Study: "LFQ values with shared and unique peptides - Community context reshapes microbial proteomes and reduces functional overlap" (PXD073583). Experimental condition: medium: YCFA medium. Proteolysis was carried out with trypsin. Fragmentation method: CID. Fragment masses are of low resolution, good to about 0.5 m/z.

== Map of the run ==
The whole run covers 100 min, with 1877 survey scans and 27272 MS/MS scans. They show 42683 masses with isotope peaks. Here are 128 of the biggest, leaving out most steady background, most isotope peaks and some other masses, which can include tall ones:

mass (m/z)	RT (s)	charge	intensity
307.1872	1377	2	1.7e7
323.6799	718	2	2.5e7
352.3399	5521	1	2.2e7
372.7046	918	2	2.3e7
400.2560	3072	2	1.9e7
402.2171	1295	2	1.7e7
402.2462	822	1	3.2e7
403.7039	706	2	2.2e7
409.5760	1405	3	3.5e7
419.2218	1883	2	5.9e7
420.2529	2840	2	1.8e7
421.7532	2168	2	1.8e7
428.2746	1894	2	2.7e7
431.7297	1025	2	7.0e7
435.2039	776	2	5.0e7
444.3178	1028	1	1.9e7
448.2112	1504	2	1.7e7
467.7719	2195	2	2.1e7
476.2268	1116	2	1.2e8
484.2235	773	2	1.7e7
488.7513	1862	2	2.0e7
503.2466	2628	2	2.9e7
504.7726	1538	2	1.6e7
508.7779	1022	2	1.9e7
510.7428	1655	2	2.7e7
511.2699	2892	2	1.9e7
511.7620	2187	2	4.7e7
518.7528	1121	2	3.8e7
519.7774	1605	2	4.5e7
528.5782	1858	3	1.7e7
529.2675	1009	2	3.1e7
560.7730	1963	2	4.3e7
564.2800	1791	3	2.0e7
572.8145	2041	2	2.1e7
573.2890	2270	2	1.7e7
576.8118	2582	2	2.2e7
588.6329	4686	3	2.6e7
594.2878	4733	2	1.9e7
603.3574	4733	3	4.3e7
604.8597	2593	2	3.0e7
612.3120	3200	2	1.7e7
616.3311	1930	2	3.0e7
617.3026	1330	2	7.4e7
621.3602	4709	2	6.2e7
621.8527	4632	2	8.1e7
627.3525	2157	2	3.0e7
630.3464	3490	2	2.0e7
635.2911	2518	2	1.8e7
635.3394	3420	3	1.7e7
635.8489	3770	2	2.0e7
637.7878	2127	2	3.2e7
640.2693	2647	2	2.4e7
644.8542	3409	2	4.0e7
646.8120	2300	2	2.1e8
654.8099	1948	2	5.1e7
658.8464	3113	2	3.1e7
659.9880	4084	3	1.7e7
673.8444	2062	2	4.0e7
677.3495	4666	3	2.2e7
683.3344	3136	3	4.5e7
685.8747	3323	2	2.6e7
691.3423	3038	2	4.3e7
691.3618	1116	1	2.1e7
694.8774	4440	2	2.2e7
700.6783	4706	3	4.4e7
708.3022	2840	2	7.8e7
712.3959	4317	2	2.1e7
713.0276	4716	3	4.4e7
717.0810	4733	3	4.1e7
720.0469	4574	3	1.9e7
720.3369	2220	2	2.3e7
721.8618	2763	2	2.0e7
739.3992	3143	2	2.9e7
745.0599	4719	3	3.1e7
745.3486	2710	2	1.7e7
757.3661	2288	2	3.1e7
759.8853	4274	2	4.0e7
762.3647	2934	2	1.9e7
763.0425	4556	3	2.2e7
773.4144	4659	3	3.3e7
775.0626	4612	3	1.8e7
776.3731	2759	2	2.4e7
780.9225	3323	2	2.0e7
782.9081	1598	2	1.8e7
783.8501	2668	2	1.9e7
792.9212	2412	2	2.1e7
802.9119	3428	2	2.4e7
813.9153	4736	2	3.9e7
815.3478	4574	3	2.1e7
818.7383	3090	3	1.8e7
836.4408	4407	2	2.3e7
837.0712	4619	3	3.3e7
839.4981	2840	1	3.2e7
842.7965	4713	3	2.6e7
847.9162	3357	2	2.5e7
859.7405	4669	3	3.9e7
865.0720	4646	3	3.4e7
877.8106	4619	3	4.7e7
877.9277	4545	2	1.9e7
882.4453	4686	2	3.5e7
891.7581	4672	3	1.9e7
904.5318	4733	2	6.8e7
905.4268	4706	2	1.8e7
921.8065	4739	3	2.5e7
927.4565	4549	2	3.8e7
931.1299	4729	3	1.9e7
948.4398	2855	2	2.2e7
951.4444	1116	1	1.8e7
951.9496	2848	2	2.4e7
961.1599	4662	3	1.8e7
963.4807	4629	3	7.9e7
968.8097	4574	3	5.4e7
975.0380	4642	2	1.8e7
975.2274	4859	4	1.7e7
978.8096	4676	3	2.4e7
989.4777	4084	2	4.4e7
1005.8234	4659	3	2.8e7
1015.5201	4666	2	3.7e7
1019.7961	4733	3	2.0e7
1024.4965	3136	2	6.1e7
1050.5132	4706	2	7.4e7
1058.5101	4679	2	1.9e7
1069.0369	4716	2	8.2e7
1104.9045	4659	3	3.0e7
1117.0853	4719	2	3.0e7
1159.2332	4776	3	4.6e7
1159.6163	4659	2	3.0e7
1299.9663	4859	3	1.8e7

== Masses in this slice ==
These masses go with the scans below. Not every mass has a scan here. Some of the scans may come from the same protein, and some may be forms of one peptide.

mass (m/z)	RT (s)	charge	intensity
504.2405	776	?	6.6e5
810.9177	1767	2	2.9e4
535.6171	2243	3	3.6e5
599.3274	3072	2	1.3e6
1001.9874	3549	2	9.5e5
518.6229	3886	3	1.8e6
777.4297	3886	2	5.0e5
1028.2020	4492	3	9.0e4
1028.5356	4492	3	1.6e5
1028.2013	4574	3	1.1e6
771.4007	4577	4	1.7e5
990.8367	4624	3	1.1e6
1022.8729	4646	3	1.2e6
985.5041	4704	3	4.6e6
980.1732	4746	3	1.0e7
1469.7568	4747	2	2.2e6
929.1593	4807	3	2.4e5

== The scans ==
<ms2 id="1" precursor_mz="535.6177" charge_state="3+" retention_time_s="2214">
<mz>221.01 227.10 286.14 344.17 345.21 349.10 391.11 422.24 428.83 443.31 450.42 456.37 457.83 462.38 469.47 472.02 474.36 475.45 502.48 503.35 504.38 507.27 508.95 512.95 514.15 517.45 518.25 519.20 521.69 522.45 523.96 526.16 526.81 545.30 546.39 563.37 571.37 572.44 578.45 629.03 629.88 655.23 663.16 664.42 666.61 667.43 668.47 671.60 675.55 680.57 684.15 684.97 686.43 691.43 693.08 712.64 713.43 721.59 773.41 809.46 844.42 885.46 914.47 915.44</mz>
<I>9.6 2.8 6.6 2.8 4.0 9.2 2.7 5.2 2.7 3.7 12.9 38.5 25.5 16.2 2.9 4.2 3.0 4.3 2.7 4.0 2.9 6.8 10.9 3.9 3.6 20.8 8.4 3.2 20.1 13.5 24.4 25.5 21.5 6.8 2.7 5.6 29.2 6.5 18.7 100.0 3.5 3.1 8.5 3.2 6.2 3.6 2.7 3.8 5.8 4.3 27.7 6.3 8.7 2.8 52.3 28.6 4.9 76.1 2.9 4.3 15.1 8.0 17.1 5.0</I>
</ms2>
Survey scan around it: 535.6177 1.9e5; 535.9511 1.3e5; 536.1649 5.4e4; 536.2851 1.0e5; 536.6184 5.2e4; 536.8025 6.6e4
Rank 1: YGQTIKPMDPEVVK
Confidence: 0.99
Fragment ions: y11(2+) (629.03), y13(2+) (721.59), y12(2+) (693.08), y4-H2O or y12-H2O(3+) (456.37), y5 (571.37), y13-H2O(2+) (712.64), y8(2+) (457.83), y9(2+) (521.69), y10(2+) (578.45), y8 (914.47), y12(3+) (462.38), b4 (450.42), b9-H2O(2+) (508.95), b2 (221.01), b3 (349.10), y6 (686.43), b5-H2O (545.30), y5 M+1 (572.44), b5 (563.37), y8 M+1 (915.44), b12(2+) (680.57), y3 (345.21), y4 (474.36), b6 (691.43), b5-H2O M+1 (546.39)

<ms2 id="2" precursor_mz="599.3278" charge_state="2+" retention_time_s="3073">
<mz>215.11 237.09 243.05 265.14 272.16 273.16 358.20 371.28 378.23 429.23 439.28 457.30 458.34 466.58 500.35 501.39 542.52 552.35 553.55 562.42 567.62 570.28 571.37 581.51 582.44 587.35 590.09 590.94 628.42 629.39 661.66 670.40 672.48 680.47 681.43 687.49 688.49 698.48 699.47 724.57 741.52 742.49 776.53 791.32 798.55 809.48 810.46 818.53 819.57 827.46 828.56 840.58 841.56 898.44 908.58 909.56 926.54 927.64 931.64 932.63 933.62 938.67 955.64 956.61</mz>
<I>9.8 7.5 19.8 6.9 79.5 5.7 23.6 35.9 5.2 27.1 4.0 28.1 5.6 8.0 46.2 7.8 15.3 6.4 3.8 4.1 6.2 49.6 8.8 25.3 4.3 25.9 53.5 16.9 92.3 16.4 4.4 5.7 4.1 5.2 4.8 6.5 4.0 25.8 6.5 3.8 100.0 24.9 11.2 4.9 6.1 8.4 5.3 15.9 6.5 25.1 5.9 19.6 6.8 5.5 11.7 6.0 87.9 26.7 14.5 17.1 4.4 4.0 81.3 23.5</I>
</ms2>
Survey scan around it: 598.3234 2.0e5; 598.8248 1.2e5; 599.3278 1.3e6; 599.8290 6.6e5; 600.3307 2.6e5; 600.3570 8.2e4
Rank 1: LEDVLQEVPR
Confidence: 0.99
Fragment ions: y6 (741.52), y5 (628.42), b8 (926.54), y8 (955.64), y2 (272.16), precursor-H2O(2+) (590.09), b5 (570.28), y4 (500.35), y3 (371.28), b4 (457.30), a4 (429.23), b8 M+1 (927.64), b6 (698.48), b7 (827.46), y6 M+1 (742.49), b3 (358.20), y8 M+1 (956.61), b2 (243.05), y7 (840.58), y5 M+1 (629.39), b8-H2O (908.58), a2 (215.11), b5 M+1 (571.37), b7-H2O (809.48), y4 M+1 (501.39), y7 M+1 (841.56), b6 M+1 (699.47), b5-H2O (552.35), b7 M+1 (828.56), a6 (670.40), b4 M+1 (458.34), b6-H2O (680.47), b4-H2O (439.28)

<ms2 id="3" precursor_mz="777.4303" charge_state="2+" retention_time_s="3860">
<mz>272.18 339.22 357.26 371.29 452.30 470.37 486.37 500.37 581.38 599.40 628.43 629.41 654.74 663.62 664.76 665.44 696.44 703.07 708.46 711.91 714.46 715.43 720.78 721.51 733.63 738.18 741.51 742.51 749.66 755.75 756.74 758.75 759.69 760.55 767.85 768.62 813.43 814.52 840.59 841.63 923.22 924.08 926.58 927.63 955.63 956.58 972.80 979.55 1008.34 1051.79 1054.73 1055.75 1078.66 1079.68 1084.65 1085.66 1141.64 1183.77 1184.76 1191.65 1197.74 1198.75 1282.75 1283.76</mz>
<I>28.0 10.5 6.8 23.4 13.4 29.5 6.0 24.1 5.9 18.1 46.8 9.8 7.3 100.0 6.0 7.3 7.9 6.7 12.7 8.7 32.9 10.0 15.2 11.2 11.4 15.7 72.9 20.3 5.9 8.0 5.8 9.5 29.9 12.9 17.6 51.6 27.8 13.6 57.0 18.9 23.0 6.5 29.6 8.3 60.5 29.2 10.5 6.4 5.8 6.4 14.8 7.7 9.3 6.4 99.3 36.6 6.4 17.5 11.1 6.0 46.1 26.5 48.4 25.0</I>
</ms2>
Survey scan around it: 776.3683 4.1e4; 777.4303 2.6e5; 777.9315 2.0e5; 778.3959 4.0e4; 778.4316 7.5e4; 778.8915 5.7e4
Against scan 2, this peptide measures about 356.20 Da heavier. Shared peaks include scan 2's y2, y3, y4, y5, y6, y7 and y8. Shifted by that mass: scan 2's b2 to 599.40 (b5 here), b3 to 714.46 (b6 here), b4 to 813.43 (b7 here), b5 to 926.58 (b8 here), b6 to 1054.73 (b9 here).
Rank 1: LDKLEDVLQEVPR
Confidence: 0.99
Fragment ions: y11(2+) (663.62), y9 (1084.65), y6 (741.51), y8 (955.63), y7 (840.59), precursor-H2O(2+) (768.62), b11 (1282.75), y5 (628.43), y10 (1197.74), y9 M+1 (1085.66), b6 (714.46), b8 (926.58), b4 (470.37), y8 M+1 (956.58), y2 (272.18), b7 (813.43), y10 M+1 (1198.75), b11 M+1 (1283.76), y4 (500.37), y3 (371.29), y6 M+1 (742.51), y7 M+1 (841.63), b5 (599.40), b10 (1183.77), b9 (1054.73), b7 M+1 (814.52), b4-H2O (452.30), b10 M+1 (1184.76), b3-H2O (339.22), b6 M+1 (715.43), y5 M+1 (629.41), b8 M+1 (927.63), b6-H2O (696.44), b9 M+1 (1055.75), b3 (357.26), b5-H2O (581.38)

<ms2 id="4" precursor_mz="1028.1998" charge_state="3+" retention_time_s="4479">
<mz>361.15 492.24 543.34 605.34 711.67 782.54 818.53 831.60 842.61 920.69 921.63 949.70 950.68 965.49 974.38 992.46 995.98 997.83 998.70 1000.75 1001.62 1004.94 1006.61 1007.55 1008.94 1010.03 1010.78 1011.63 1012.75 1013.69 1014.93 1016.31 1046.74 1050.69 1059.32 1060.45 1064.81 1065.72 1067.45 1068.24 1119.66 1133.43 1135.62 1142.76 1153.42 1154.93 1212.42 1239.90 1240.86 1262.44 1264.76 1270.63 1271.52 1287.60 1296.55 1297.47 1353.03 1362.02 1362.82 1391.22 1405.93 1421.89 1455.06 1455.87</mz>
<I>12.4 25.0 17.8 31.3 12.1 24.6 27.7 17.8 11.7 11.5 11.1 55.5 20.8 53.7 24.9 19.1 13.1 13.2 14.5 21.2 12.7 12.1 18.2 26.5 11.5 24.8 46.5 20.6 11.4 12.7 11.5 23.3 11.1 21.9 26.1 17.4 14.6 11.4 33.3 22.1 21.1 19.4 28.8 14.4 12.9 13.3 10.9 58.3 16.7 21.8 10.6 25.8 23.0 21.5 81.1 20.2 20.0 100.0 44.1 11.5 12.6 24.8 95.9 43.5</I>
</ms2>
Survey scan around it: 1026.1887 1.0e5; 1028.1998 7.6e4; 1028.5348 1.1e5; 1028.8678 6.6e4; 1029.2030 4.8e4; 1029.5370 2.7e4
Rank 1: KDLGEPPLVTPSSQIVGTQAVM[+15.9949]NVLMGER
Confidence: 0.90
Fragment ions: b26(2+) (1362.02), b28(2+) (1455.06), b25(2+) (1296.55), b24(2+) (1239.90), b9 (949.70), y8 (965.49), y20(2+) (1067.45), y5 (605.34), y10 (1135.62), y7 (818.53), y24(2+) (1270.63), y4 (492.24), y13 or a14 (1421.89), b20(2+) (1010.03), b10 (1050.69), b9 M+1 (950.68), b22(2+) (1133.43), b5 (543.34), b16(2+) (831.60), y3 (361.15)

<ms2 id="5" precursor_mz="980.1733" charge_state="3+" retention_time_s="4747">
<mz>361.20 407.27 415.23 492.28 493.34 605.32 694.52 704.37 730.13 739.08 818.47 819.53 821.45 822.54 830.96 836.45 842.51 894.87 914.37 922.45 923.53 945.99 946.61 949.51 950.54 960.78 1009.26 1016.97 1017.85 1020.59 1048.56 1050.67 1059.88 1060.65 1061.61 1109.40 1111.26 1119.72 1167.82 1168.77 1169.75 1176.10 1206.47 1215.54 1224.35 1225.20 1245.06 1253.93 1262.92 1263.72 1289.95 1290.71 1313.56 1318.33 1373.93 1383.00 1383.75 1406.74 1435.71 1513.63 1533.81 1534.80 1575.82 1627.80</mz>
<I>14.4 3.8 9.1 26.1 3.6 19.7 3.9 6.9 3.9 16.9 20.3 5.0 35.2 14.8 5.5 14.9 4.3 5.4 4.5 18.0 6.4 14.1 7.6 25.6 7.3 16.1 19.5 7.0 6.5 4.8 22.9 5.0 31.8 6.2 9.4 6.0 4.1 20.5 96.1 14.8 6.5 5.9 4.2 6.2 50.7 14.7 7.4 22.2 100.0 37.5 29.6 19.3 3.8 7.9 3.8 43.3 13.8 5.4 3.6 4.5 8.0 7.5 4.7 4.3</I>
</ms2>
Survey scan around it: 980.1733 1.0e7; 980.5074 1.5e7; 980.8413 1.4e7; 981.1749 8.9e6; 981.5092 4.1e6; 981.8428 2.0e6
Against scan 4, this peptide measures about 144.08 Da lighter. The peaks in common include scan 4's y3, y4, y5 and y7. Moved by the same mass, divided by the ion's charge: that scan's b24(2+) to 1167.82 (b23(2+) here), b25(2+) to 1224.35 (b24(2+) here), b26(2+) to 1289.95 (b25(2+) here), b28(2+) to 1383.00 (b27(2+) here).
Rank 1: DLGEPPLVTPSSQIVGTQAVMNVLMGER
Confidence: 0.99
Fragment ions: y24(2+) (1262.92), b23(2+) (1167.82), b24(2+) (1224.35), b27(2+) (1383.00), b8 (821.45), y20(2+) (1059.88), b25(2+) (1289.95), y4 (492.28), y8 (949.51), y9 (1048.56), y24-H2O(2+) (1253.93), y10 (1119.72), y7 (818.47), y5 (605.32), y19(2+) (1009.26), b9 (922.45), y18(2+) (960.78), b8 M+1 (822.54), y3 (361.20), b19(2+) (945.99), b4 (415.23), b15 (1533.81), b15 M+1 (1534.80), y8 M+1 (950.54), b9 M+1 (923.53), y7 M+1 (819.53), y20-H2O(2+) (1050.67), y4 M+1 (493.34)

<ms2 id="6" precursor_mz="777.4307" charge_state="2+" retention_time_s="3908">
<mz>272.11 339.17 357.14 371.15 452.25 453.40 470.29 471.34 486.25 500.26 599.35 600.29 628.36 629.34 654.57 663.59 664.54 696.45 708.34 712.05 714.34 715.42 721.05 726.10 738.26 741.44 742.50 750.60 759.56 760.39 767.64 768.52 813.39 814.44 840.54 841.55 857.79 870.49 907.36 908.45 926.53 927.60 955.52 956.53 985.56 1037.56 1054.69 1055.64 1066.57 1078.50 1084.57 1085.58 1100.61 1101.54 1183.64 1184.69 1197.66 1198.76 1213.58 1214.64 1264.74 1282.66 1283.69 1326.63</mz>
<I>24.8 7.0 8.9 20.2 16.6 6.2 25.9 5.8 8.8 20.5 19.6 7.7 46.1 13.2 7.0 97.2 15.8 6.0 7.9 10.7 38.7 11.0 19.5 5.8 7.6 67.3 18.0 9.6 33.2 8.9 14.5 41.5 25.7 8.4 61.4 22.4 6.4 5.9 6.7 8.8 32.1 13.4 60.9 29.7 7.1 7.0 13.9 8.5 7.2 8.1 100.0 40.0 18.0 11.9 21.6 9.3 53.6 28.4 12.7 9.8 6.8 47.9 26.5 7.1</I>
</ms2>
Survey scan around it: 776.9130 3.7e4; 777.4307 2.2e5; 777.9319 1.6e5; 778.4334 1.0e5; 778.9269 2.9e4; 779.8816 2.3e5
The same precursor as scan 3. The peaks in common include scan 3's y4, y5, y6, y7, y8, y9, y10 and y11(2+).
Rank 1: LDKLEDVLQEVPR
Confidence: 0.99
Fragment ions: y9 (1084.57), y11(2+) (663.59), y6 (741.44), y7 (840.54), y8 (955.52), y10 (1197.66), b11 (1282.66), y5 (628.36), precursor-H2O(2+) (768.52), y9 M+1 (1085.58), b6 (714.34), b8 (926.53), y8 M+1 (956.53), y10 M+1 (1198.76), b11 M+1 (1283.69), b4 (470.29), b7 (813.39), y2 (272.11), y7 M+1 (841.55), b10 (1183.64), y4 (500.26), y3 (371.15), b5 (599.35), y12(2+) (721.05), y6 M+1 (742.50), b4-H2O (452.25), b9 (1054.69), b8 M+1 (927.60), y5 M+1 (629.34), b6 M+1 (715.42), y12-H2O(2+) (712.05), b10 M+1 (1184.69), b3 (357.14), b8-H2O (908.45), b9 M+1 (1055.64), b7 M+1 (814.44), b5 M+1 (600.29), y9-H2O (1066.57), b3-H2O (339.17), b9-NH3 (1037.56), y11-H2O(2+) (654.57), b11-H2O (1264.74), b6-H2O (696.45), b4 M+1 (471.34)

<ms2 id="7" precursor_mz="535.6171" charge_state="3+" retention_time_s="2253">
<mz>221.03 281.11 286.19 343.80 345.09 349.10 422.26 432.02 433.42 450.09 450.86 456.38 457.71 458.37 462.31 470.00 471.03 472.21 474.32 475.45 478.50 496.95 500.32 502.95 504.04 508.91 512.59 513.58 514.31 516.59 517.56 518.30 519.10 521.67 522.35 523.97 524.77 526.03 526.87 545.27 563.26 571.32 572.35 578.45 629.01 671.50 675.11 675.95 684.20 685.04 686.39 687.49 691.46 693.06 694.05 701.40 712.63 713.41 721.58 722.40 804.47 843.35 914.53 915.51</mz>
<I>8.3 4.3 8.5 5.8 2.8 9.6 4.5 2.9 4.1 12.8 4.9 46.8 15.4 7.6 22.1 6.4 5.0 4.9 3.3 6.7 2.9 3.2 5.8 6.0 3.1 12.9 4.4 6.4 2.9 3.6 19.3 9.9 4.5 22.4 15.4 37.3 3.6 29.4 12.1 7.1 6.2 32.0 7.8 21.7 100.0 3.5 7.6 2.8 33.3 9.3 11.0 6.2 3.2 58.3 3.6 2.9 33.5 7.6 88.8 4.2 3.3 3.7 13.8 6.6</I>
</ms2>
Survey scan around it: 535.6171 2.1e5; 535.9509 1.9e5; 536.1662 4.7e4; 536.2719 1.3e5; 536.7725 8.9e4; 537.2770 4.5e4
Same precursor as scan 1. Shared peaks include that scan's y8, y8(2+), y9(2+), y10(2+), y11(2+), y12(2+), y12(3+) and y13(2+).
Rank 1: YGQTIKPMDPEVVK
Confidence: 0.99
Fragment ions: y11(2+) (629.01), y13(2+) (721.58), y12(2+) (693.06), y5 (571.32), y9(2+) (521.67), y12(3+) (462.31), y10(2+) (578.45), b9(2+) (517.56), y8(2+) (457.71), y8 (914.53), b9-H2O(2+) (508.91), b4 (450.09), y6 (686.39), b3 (349.10), y5(2+) (286.19), b2 (221.03), y5 M+1 (572.35), b5-H2O (545.27), y8 M+1 (915.51), b5 (563.26), y6 M+1 (687.49), y4 (474.32), b6 (691.46)

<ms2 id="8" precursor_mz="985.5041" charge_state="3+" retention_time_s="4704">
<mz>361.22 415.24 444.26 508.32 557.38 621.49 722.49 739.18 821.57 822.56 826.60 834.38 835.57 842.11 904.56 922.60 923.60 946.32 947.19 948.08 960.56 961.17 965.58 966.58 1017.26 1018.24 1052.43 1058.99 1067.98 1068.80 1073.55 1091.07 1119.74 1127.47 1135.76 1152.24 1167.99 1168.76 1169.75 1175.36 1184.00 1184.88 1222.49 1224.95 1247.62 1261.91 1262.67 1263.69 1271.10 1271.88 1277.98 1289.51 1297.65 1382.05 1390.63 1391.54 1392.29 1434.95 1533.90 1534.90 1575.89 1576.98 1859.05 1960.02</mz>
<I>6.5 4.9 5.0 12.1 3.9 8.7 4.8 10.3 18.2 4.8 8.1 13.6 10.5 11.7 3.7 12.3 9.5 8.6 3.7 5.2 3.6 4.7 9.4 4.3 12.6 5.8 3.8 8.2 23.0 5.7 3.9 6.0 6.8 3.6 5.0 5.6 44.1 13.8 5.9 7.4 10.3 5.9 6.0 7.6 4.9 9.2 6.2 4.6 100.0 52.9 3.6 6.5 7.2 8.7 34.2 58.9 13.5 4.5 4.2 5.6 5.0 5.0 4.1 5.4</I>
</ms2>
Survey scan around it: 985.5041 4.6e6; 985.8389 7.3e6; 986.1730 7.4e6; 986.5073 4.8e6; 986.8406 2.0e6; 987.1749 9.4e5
Compared with scan 5, this peptide measures about 15.99 Da heavier. The peaks in common include that scan's b4, b8, b9, b15, b19(2+), b23(2+) and y3. Shifted by that mass, divided by the ion's charge: scan 5's b27(2+) to 1390.63, y4 to 508.32, y5 to 621.49, y7 to 834.38, y8 to 965.58.
Rank 1: DLGEPPLVTPSSQIVGTQAVMNVLM[+15.9949]GER
Confidence: 0.99
Fragment ions: y24(2+) (1271.10), b23(2+) (1167.99), b27(2+) (1390.63), y20(2+) (1067.98), b8 (821.57), y7 (834.38), y19(2+) (1017.26), b9 (922.60), y4 (508.32), y8 (965.58), y24-H2O(2+) (1261.91), b27-H2O(2+) (1382.05), y5 (621.49), b19(2+) (946.32), y20-H2O(2+) or y20-NH3(2+) (1058.99), y3 (361.22), y23(2+) (1222.49), y10 (1135.76), b4 (415.24), b7 (722.49), b8 M+1 (822.56), b14 (1434.95), y8 M+1 (966.58), b15 (1533.90), b9-H2O (904.56)

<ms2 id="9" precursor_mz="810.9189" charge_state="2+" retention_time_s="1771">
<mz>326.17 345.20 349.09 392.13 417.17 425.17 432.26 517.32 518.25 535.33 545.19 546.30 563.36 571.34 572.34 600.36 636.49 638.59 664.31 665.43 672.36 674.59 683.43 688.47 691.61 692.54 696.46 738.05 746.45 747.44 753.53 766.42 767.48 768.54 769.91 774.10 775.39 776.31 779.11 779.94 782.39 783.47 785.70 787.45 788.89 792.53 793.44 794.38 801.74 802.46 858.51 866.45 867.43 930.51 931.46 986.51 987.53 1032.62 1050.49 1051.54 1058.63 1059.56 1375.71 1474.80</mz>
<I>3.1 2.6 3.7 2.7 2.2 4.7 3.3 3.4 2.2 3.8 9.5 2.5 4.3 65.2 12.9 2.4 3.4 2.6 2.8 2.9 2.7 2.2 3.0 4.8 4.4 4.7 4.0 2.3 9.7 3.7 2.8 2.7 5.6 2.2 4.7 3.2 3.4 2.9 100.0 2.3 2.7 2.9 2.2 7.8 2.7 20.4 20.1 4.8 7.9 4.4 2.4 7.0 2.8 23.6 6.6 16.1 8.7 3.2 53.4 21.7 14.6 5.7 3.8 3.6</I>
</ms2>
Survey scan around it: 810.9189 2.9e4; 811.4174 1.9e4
Against scan 1, this peptide measures about 15.99 Da heavier. Shared peaks include that scan's b3, b5, y3 and y5. Shifted by that mass: scan 1's y8 to 930.51.
Rank 1: YGQTIKPM[+15.9949]DPEVVK
Confidence: 0.99
Fragment ions: y5 (571.34), b9 (1050.49), y8 (930.51), b9 M+1 (1051.54), y9 (1058.63), y5 M+1 (572.34), b5-H2O (545.19), y8 M+1 (931.46), y9 M+1 (1059.56), b5 (563.36), a5 (535.33), b12 (1375.71), b3 (349.09), b13 (1474.80), b4-H2O (432.26), b9-H2O (1032.62), y3 (345.20)

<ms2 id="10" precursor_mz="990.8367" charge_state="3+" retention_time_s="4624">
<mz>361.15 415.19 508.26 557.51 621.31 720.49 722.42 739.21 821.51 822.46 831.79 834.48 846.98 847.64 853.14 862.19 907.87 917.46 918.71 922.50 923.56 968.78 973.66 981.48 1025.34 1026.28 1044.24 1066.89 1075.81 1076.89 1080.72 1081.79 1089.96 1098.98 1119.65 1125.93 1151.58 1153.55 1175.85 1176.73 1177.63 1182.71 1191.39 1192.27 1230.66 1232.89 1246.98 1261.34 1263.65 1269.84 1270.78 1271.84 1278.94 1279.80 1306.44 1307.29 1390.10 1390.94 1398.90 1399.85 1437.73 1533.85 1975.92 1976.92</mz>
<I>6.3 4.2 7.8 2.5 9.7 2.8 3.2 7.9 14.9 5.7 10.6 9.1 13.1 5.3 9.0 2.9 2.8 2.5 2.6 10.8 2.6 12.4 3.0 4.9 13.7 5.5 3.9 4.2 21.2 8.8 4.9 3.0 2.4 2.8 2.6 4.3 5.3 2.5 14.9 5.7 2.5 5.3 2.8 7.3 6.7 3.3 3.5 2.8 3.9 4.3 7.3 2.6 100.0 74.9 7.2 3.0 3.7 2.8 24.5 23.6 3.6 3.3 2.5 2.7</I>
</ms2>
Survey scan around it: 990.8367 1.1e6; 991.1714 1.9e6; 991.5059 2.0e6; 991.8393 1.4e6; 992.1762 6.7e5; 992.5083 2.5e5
Relative to scan 8, the neutral mass is about 16.00 Da heavier. Shared peaks include scan 8's b7, b8, b9, b15, y3, y4, y5 and y7. Moved by the same mass, divided by the ion's charge: that scan's b23(2+) to 1175.85, b27(2+) to 1398.90, y8 to 981.48, y10 to 1151.58, y19(2+) to 1025.34.
Rank 1: DLGEPPLVTPSSQIVGTQAVM[+15.9949]NVLM[+15.9949]GER
Confidence: 0.99
Fragment ions: y24(2+) (1278.94), b27(2+) (1398.90), y20(2+) (1075.81), b8 (821.51), b23(2+) (1175.85), y19(2+) (1025.34), b9 (922.50), y5 (621.31), y7 (834.48), y4 (508.26), y3 (361.15), b8 M+1 (822.46), y10 (1151.58), y8 (981.48), y24-H2O(2+) (1269.84), b4 (415.19), y13 (1437.73), b15 (1533.85), b7 (722.42), y6 (720.49), b9 M+1 (923.56)

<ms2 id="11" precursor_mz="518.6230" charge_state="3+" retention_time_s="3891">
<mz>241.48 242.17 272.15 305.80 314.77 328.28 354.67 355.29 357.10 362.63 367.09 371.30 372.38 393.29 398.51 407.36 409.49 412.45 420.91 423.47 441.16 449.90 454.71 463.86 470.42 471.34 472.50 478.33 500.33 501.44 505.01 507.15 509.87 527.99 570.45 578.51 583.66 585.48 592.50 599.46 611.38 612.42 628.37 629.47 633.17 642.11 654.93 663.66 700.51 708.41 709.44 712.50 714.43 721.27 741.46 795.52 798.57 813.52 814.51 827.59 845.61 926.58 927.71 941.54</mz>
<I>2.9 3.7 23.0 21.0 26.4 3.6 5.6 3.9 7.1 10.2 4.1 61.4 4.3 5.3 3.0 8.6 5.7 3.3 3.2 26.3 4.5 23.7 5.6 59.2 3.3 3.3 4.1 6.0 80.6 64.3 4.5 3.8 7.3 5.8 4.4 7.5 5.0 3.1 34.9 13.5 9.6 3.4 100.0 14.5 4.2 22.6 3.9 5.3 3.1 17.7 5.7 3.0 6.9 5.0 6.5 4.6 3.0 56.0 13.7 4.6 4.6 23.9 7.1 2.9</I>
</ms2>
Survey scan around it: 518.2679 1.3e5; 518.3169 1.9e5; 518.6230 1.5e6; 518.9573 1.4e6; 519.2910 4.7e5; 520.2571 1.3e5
Same neutral mass as scan 6, in a different charge state and at about the same time. The peaks in common include scan 6's b6, b7, b8, y2, y3, y4, y5 and y6.
Rank 1: LDKLEDVLQEVPR
Confidence: 0.99
Fragment ions: y5 (628.37), y4 (500.33), y3 (371.30), b8(2+) (463.86), b7 (813.52), b10(2+) (592.50), y5(2+) (314.77), b8 (926.58), y2 (272.15), b11(2+) (642.11), y5 M+1 (629.47), b7 M+1 (814.51), b5 or y10(2+) (599.46), y5-NH3 (611.38), b7(2+) (407.36), b8 M+1 (927.71), b6 (714.43), y6 (741.46), y8(2+) (478.33), b9(2+) (527.99), b7-H2O (795.52), y3 M+1 (372.38), y5-NH3 M+1 (612.42), b4 (470.42), y7(2+) (420.91)

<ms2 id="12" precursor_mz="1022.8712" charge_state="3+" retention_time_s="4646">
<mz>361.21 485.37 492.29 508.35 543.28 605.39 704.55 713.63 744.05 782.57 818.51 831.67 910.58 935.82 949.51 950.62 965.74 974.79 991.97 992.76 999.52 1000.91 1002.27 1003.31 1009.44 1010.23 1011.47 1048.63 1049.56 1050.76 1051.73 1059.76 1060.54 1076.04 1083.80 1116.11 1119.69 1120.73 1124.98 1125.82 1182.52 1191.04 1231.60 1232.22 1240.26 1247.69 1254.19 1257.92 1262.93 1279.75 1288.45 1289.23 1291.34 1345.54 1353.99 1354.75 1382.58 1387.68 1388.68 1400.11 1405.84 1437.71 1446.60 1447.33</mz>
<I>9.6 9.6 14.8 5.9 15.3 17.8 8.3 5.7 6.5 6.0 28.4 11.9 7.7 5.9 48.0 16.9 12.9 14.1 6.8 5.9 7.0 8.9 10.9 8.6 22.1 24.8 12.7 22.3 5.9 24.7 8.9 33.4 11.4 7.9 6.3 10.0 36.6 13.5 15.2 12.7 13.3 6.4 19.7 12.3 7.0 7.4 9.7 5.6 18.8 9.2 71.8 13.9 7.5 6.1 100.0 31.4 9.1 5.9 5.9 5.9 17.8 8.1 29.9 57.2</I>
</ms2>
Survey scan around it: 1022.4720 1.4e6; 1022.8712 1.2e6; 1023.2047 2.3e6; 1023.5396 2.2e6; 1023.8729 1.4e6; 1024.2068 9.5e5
Relative to scan 4, the neutral mass is about 15.99 Da lighter. Shared peaks include scan 4's b5, b16(2+), b20(2+), y3, y4, y5 and y7. Shifted by that mass, divided by the ion's charge: scan 4's b22(2+) to 1124.98, b24(2+) to 1231.60, b25(2+) to 1288.45, b26(2+) to 1353.99, y8 to 949.51.
Rank 1: KDLGEPPLVTPSSQIVGTQAVMNVLMGER
Confidence: 0.99
Fragment ions: b26(2+) (1353.99), b25(2+) (1288.45), y8 (949.51), y10 (1119.69), y20(2+) or b21(2+) (1059.76), y7 (818.51), b20(2+) (1010.23), y9 (1048.63), y19(2+) (1009.44), b24(2+) (1231.60), y24(2+) (1262.93), y5 (605.39), y13 (1405.84), y8 M+1 (950.62), b5 (543.28), b22(2+) (1124.98), y4 (492.29), b19(2+) (974.79), y10 M+1 (1120.73), b23(2+) (1182.52), b19-H2O(2+) (965.74), b16(2+) (831.67), y3 (361.21), b27(2+) (1382.58), y6 (704.55), b18(2+) (910.58), y11 (1247.69), y14-H2O(2+) (744.05), y13-NH3 (1388.68), y13-H2O (1387.68), y9 M+1 (1049.56)

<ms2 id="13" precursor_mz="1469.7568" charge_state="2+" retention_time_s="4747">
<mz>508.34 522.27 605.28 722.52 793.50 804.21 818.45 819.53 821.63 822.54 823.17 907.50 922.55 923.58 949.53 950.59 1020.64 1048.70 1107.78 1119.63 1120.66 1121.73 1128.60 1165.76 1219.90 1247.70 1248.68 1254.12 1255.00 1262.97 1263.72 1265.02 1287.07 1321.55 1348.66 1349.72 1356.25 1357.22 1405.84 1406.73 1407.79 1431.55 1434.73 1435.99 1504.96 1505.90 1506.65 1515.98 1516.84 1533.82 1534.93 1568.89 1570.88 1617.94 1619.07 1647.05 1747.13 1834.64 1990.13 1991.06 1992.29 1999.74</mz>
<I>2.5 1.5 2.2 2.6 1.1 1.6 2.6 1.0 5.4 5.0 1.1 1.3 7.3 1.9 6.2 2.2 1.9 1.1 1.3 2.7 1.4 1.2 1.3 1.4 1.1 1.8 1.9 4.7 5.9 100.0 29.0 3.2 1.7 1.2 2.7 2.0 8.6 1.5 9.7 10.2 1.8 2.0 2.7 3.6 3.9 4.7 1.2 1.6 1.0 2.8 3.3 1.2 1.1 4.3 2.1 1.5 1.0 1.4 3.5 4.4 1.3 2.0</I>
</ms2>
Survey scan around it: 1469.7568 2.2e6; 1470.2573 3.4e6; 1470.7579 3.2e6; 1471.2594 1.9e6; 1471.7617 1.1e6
The same neutral mass as scan 5, at another charge and at about the same time. Recurring here: scan 5's b8, b9, b15, y5, y7, y8, y10 and y24(2+).
Rank 1: DLGEPPLVTPSSQIVGTQAVMNVLMGER
Confidence: 0.99
Fragment ions: y24(2+) (1262.97), a14 (1406.73), y13 (1405.84), b9 (922.55), y8 (949.53), b8 (821.63), a15 (1505.90), b20 M+1 (1991.06), y15 (1617.94), y14 (1504.96), b20 (1990.13), b15 M+1 (1534.93), b15 (1533.82), b14 (1434.73), y12 (1348.66), y10 (1119.63), b7 (722.52), y7 (818.45), y5 (605.28), y8 M+1 (950.59), y15 M+1 (1619.07), y12 M+1 (1349.72), b9 M+1 (923.58), y11 (1247.70), y10 M+1 (1120.66), y7 M+1 (819.53)

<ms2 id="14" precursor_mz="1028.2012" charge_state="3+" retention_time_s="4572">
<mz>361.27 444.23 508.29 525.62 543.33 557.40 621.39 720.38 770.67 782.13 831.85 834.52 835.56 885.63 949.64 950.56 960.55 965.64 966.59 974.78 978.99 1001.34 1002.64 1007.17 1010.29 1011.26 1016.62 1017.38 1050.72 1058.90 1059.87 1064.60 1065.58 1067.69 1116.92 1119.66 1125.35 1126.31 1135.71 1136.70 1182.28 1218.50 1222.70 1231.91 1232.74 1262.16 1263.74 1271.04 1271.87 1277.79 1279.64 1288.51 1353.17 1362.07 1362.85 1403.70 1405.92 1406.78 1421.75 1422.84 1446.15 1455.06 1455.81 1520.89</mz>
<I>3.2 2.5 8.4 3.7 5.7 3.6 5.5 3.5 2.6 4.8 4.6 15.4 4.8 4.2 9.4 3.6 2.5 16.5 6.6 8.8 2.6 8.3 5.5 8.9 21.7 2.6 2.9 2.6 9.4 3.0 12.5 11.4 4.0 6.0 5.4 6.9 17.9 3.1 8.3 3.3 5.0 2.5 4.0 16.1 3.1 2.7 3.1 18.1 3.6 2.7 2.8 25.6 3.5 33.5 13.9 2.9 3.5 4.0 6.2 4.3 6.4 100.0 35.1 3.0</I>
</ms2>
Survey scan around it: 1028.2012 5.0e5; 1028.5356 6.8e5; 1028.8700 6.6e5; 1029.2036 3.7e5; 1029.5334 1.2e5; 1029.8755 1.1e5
The same precursor as scan 4, but 2 min later. A modification may sit on another residue here, which would move the fragments between the two sites. The peaks in common include scan 4's b20(2+), b26(2+), b28(2+), y3, y8, y10, y20(2+) and y24(2+).
Rank 1: KDLGEPPLVTPSSQIVGTQAVMNVLM[+15.9949]GER
Confidence: 0.99
Fragment ions: b28(2+) (1455.06), b26(2+) (1362.07), b25(2+) (1288.51), b20(2+) (1010.29), y24(2+) (1271.04), b22(2+) (1125.35), y8 (965.64), b24(2+) (1231.91), y7 (834.52), b21(2+) (1059.87), y9 (1064.60), b9 (949.64), b10 (1050.72), b19(2+) (974.78), y4 (508.29), b20-H2O(2+) (1001.34), y10 (1135.71), y8 M+1 (966.59), y13 (1421.75), y20(2+) (1067.69), b5 (543.33), y5 (621.39), b23(2+) (1182.28), y7 M+1 (835.56), b15(2+) (782.13), y13 M+1 (1422.84), y9 M+1 (1065.58), b9 M+1 (950.56), y10 M+1 (1136.70), y3 (361.27), y11 (1263.74), y14 (1520.89), y13-H2O (1403.70)

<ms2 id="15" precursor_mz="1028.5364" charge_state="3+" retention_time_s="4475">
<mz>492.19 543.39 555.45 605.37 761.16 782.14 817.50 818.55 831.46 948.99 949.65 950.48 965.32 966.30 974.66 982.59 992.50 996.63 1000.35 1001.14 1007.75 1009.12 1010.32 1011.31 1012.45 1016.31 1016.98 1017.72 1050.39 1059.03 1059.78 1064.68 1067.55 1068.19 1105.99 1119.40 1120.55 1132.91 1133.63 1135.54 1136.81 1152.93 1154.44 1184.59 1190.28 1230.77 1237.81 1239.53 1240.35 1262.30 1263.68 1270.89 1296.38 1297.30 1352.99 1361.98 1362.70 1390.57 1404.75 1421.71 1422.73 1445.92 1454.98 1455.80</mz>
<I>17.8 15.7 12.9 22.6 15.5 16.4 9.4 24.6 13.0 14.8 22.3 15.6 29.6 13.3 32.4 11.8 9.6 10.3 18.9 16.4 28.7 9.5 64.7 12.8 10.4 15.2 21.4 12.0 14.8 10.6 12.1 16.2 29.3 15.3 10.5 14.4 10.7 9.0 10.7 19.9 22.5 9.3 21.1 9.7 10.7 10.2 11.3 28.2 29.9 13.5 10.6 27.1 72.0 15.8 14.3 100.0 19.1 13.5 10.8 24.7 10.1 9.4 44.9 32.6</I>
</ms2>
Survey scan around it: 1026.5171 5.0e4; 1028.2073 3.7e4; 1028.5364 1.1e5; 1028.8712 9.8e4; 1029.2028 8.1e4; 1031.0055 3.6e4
Rank 1: KDLGEPPLVTPSSQIVGTQAVM[+15.9949]NVLMGER with an M+1 precursor
Confidence: 0.99
Fragment ions: b26(2+) (1361.98), b25(2+) (1296.38), b20(2+) (1010.32), b28(2+) (1454.98), b19(2+) (974.66), y8 (965.32), y20(2+) (1067.55), b24(2+) (1239.53), y24(2+) (1270.89), y13 (1421.71), y7 (818.55), y5 (605.37), b9 (949.65), y19(2+) (1016.98), y10 (1135.54), y4 (492.19), b15(2+) (782.14), y9 (1064.68), b5 (543.39), b9 M+1 (950.48), y14(2+) (761.16), b27(2+) (1390.57), y8 M+1 (966.30), b16(2+) (831.46), b21(2+) (1059.78), b23(2+) (1190.28), y11 (1263.68), b24-H2O(2+) (1230.77), y13 M+1 (1422.73), y15(2+) (817.50), b28-H2O(2+) (1445.92)

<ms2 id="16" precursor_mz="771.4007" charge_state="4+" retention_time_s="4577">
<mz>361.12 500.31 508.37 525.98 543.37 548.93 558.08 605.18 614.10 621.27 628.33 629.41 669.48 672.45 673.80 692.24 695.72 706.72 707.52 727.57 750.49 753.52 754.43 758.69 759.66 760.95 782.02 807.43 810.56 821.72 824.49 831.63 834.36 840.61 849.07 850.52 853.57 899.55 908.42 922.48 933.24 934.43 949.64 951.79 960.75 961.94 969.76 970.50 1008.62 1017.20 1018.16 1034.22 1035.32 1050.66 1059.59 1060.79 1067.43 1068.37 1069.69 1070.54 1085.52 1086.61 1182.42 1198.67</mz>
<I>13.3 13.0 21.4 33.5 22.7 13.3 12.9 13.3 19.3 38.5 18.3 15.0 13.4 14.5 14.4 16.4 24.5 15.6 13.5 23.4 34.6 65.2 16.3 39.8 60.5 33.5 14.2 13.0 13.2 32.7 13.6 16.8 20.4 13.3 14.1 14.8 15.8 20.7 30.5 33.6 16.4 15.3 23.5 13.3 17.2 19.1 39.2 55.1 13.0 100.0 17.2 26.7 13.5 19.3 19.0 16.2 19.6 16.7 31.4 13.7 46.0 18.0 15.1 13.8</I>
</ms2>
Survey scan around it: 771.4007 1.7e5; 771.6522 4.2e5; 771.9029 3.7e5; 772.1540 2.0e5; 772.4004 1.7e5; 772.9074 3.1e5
The same neutral mass as scan 4, in a different charge state, but 2 min later. A modification may sit on another residue here, which would move the fragments between the two sites. Recurring here: scan 4's b5, b9, b10, b16(2+) and y3.
Rank 1: KDLGEPPLVTPSSQIVGTQAVMNVLM[+15.9949]GER
Confidence: 0.90
Fragment ions: y19(2+) (1017.20), y5 (621.27), b10(2+) (525.98), y14(2+) (760.95), b9 (949.64), b5 (543.37), y4 (508.37), y7 (834.36), b10 (1050.66), b21(2+) (1059.59), b16(2+) (831.63), b23(2+) (1182.42), b8 (850.52), b15(2+) (782.02), y3 (361.12)

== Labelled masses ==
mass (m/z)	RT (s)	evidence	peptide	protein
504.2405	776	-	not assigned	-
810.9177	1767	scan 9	YGQTIKPM[+15.9949]DPEVVK	Oxaloacetate decarboxylase, alpha subunit (A0A1M5ZJA4)
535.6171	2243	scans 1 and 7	YGQTIKPMDPEVVK	Oxaloacetate decarboxylase, alpha subunit (A0A1M5ZJA4)
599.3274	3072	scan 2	LEDVLQEVPR	Oxaloacetate decarboxylase, alpha subunit (A0A1M5ZJA4)
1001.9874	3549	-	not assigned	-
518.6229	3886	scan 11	LDKLEDVLQEVPR	Oxaloacetate decarboxylase, alpha subunit (A0A1M5ZJA4)
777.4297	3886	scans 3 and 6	LDKLEDVLQEVPR	Oxaloacetate decarboxylase, alpha subunit (A0A1M5ZJA4)
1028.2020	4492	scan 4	KDLGEPPLVTPSSQIVGTQAVM[+15.9949]NVLMGER	Oxaloacetate decarboxylase, alpha subunit (A0A1M5ZJA4)
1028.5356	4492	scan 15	KDLGEPPLVTPSSQIVGTQAVM[+15.9949]NVLMGER with an M+1 precursor	Oxaloacetate decarboxylase, alpha subunit (A0A1M5ZJA4)
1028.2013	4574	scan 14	KDLGEPPLVTPSSQIVGTQAVMNVLM[+15.9949]GER	Oxaloacetate decarboxylase, alpha subunit (A0A1M5ZJA4)
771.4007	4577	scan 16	KDLGEPPLVTPSSQIVGTQAVMNVLM[+15.9949]GER	Oxaloacetate decarboxylase, alpha subunit (A0A1M5ZJA4)
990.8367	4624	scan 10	DLGEPPLVTPSSQIVGTQAVM[+15.9949]NVLM[+15.9949]GER	Oxaloacetate decarboxylase, alpha subunit (A0A1M5ZJA4)
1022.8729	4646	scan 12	KDLGEPPLVTPSSQIVGTQAVMNVLMGER	Oxaloacetate decarboxylase, alpha subunit (A0A1M5ZJA4)
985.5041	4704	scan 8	DLGEPPLVTPSSQIVGTQAVMNVLM[+15.9949]GER	Oxaloacetate decarboxylase, alpha subunit (A0A1M5ZJA4)
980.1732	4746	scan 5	DLGEPPLVTPSSQIVGTQAVMNVLMGER	Oxaloacetate decarboxylase, alpha subunit (A0A1M5ZJA4)
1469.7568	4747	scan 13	DLGEPPLVTPSSQIVGTQAVMNVLMGER	Oxaloacetate decarboxylase, alpha subunit (A0A1M5ZJA4)
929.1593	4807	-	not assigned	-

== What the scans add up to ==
- Scans 1, 2, 3, 4, 5, 6, 7, 8, 9, 10, 11, 12, 13, 14, 15 and 16: 5 peptides of Oxaloacetate decarboxylase, alpha subunit (SAMN02745229_02299, A0A1M5ZJA4, Butyrivibrio fibrisolvens). These scans cover residues 322-334, 337-365 and 381-394 of its 470 residues.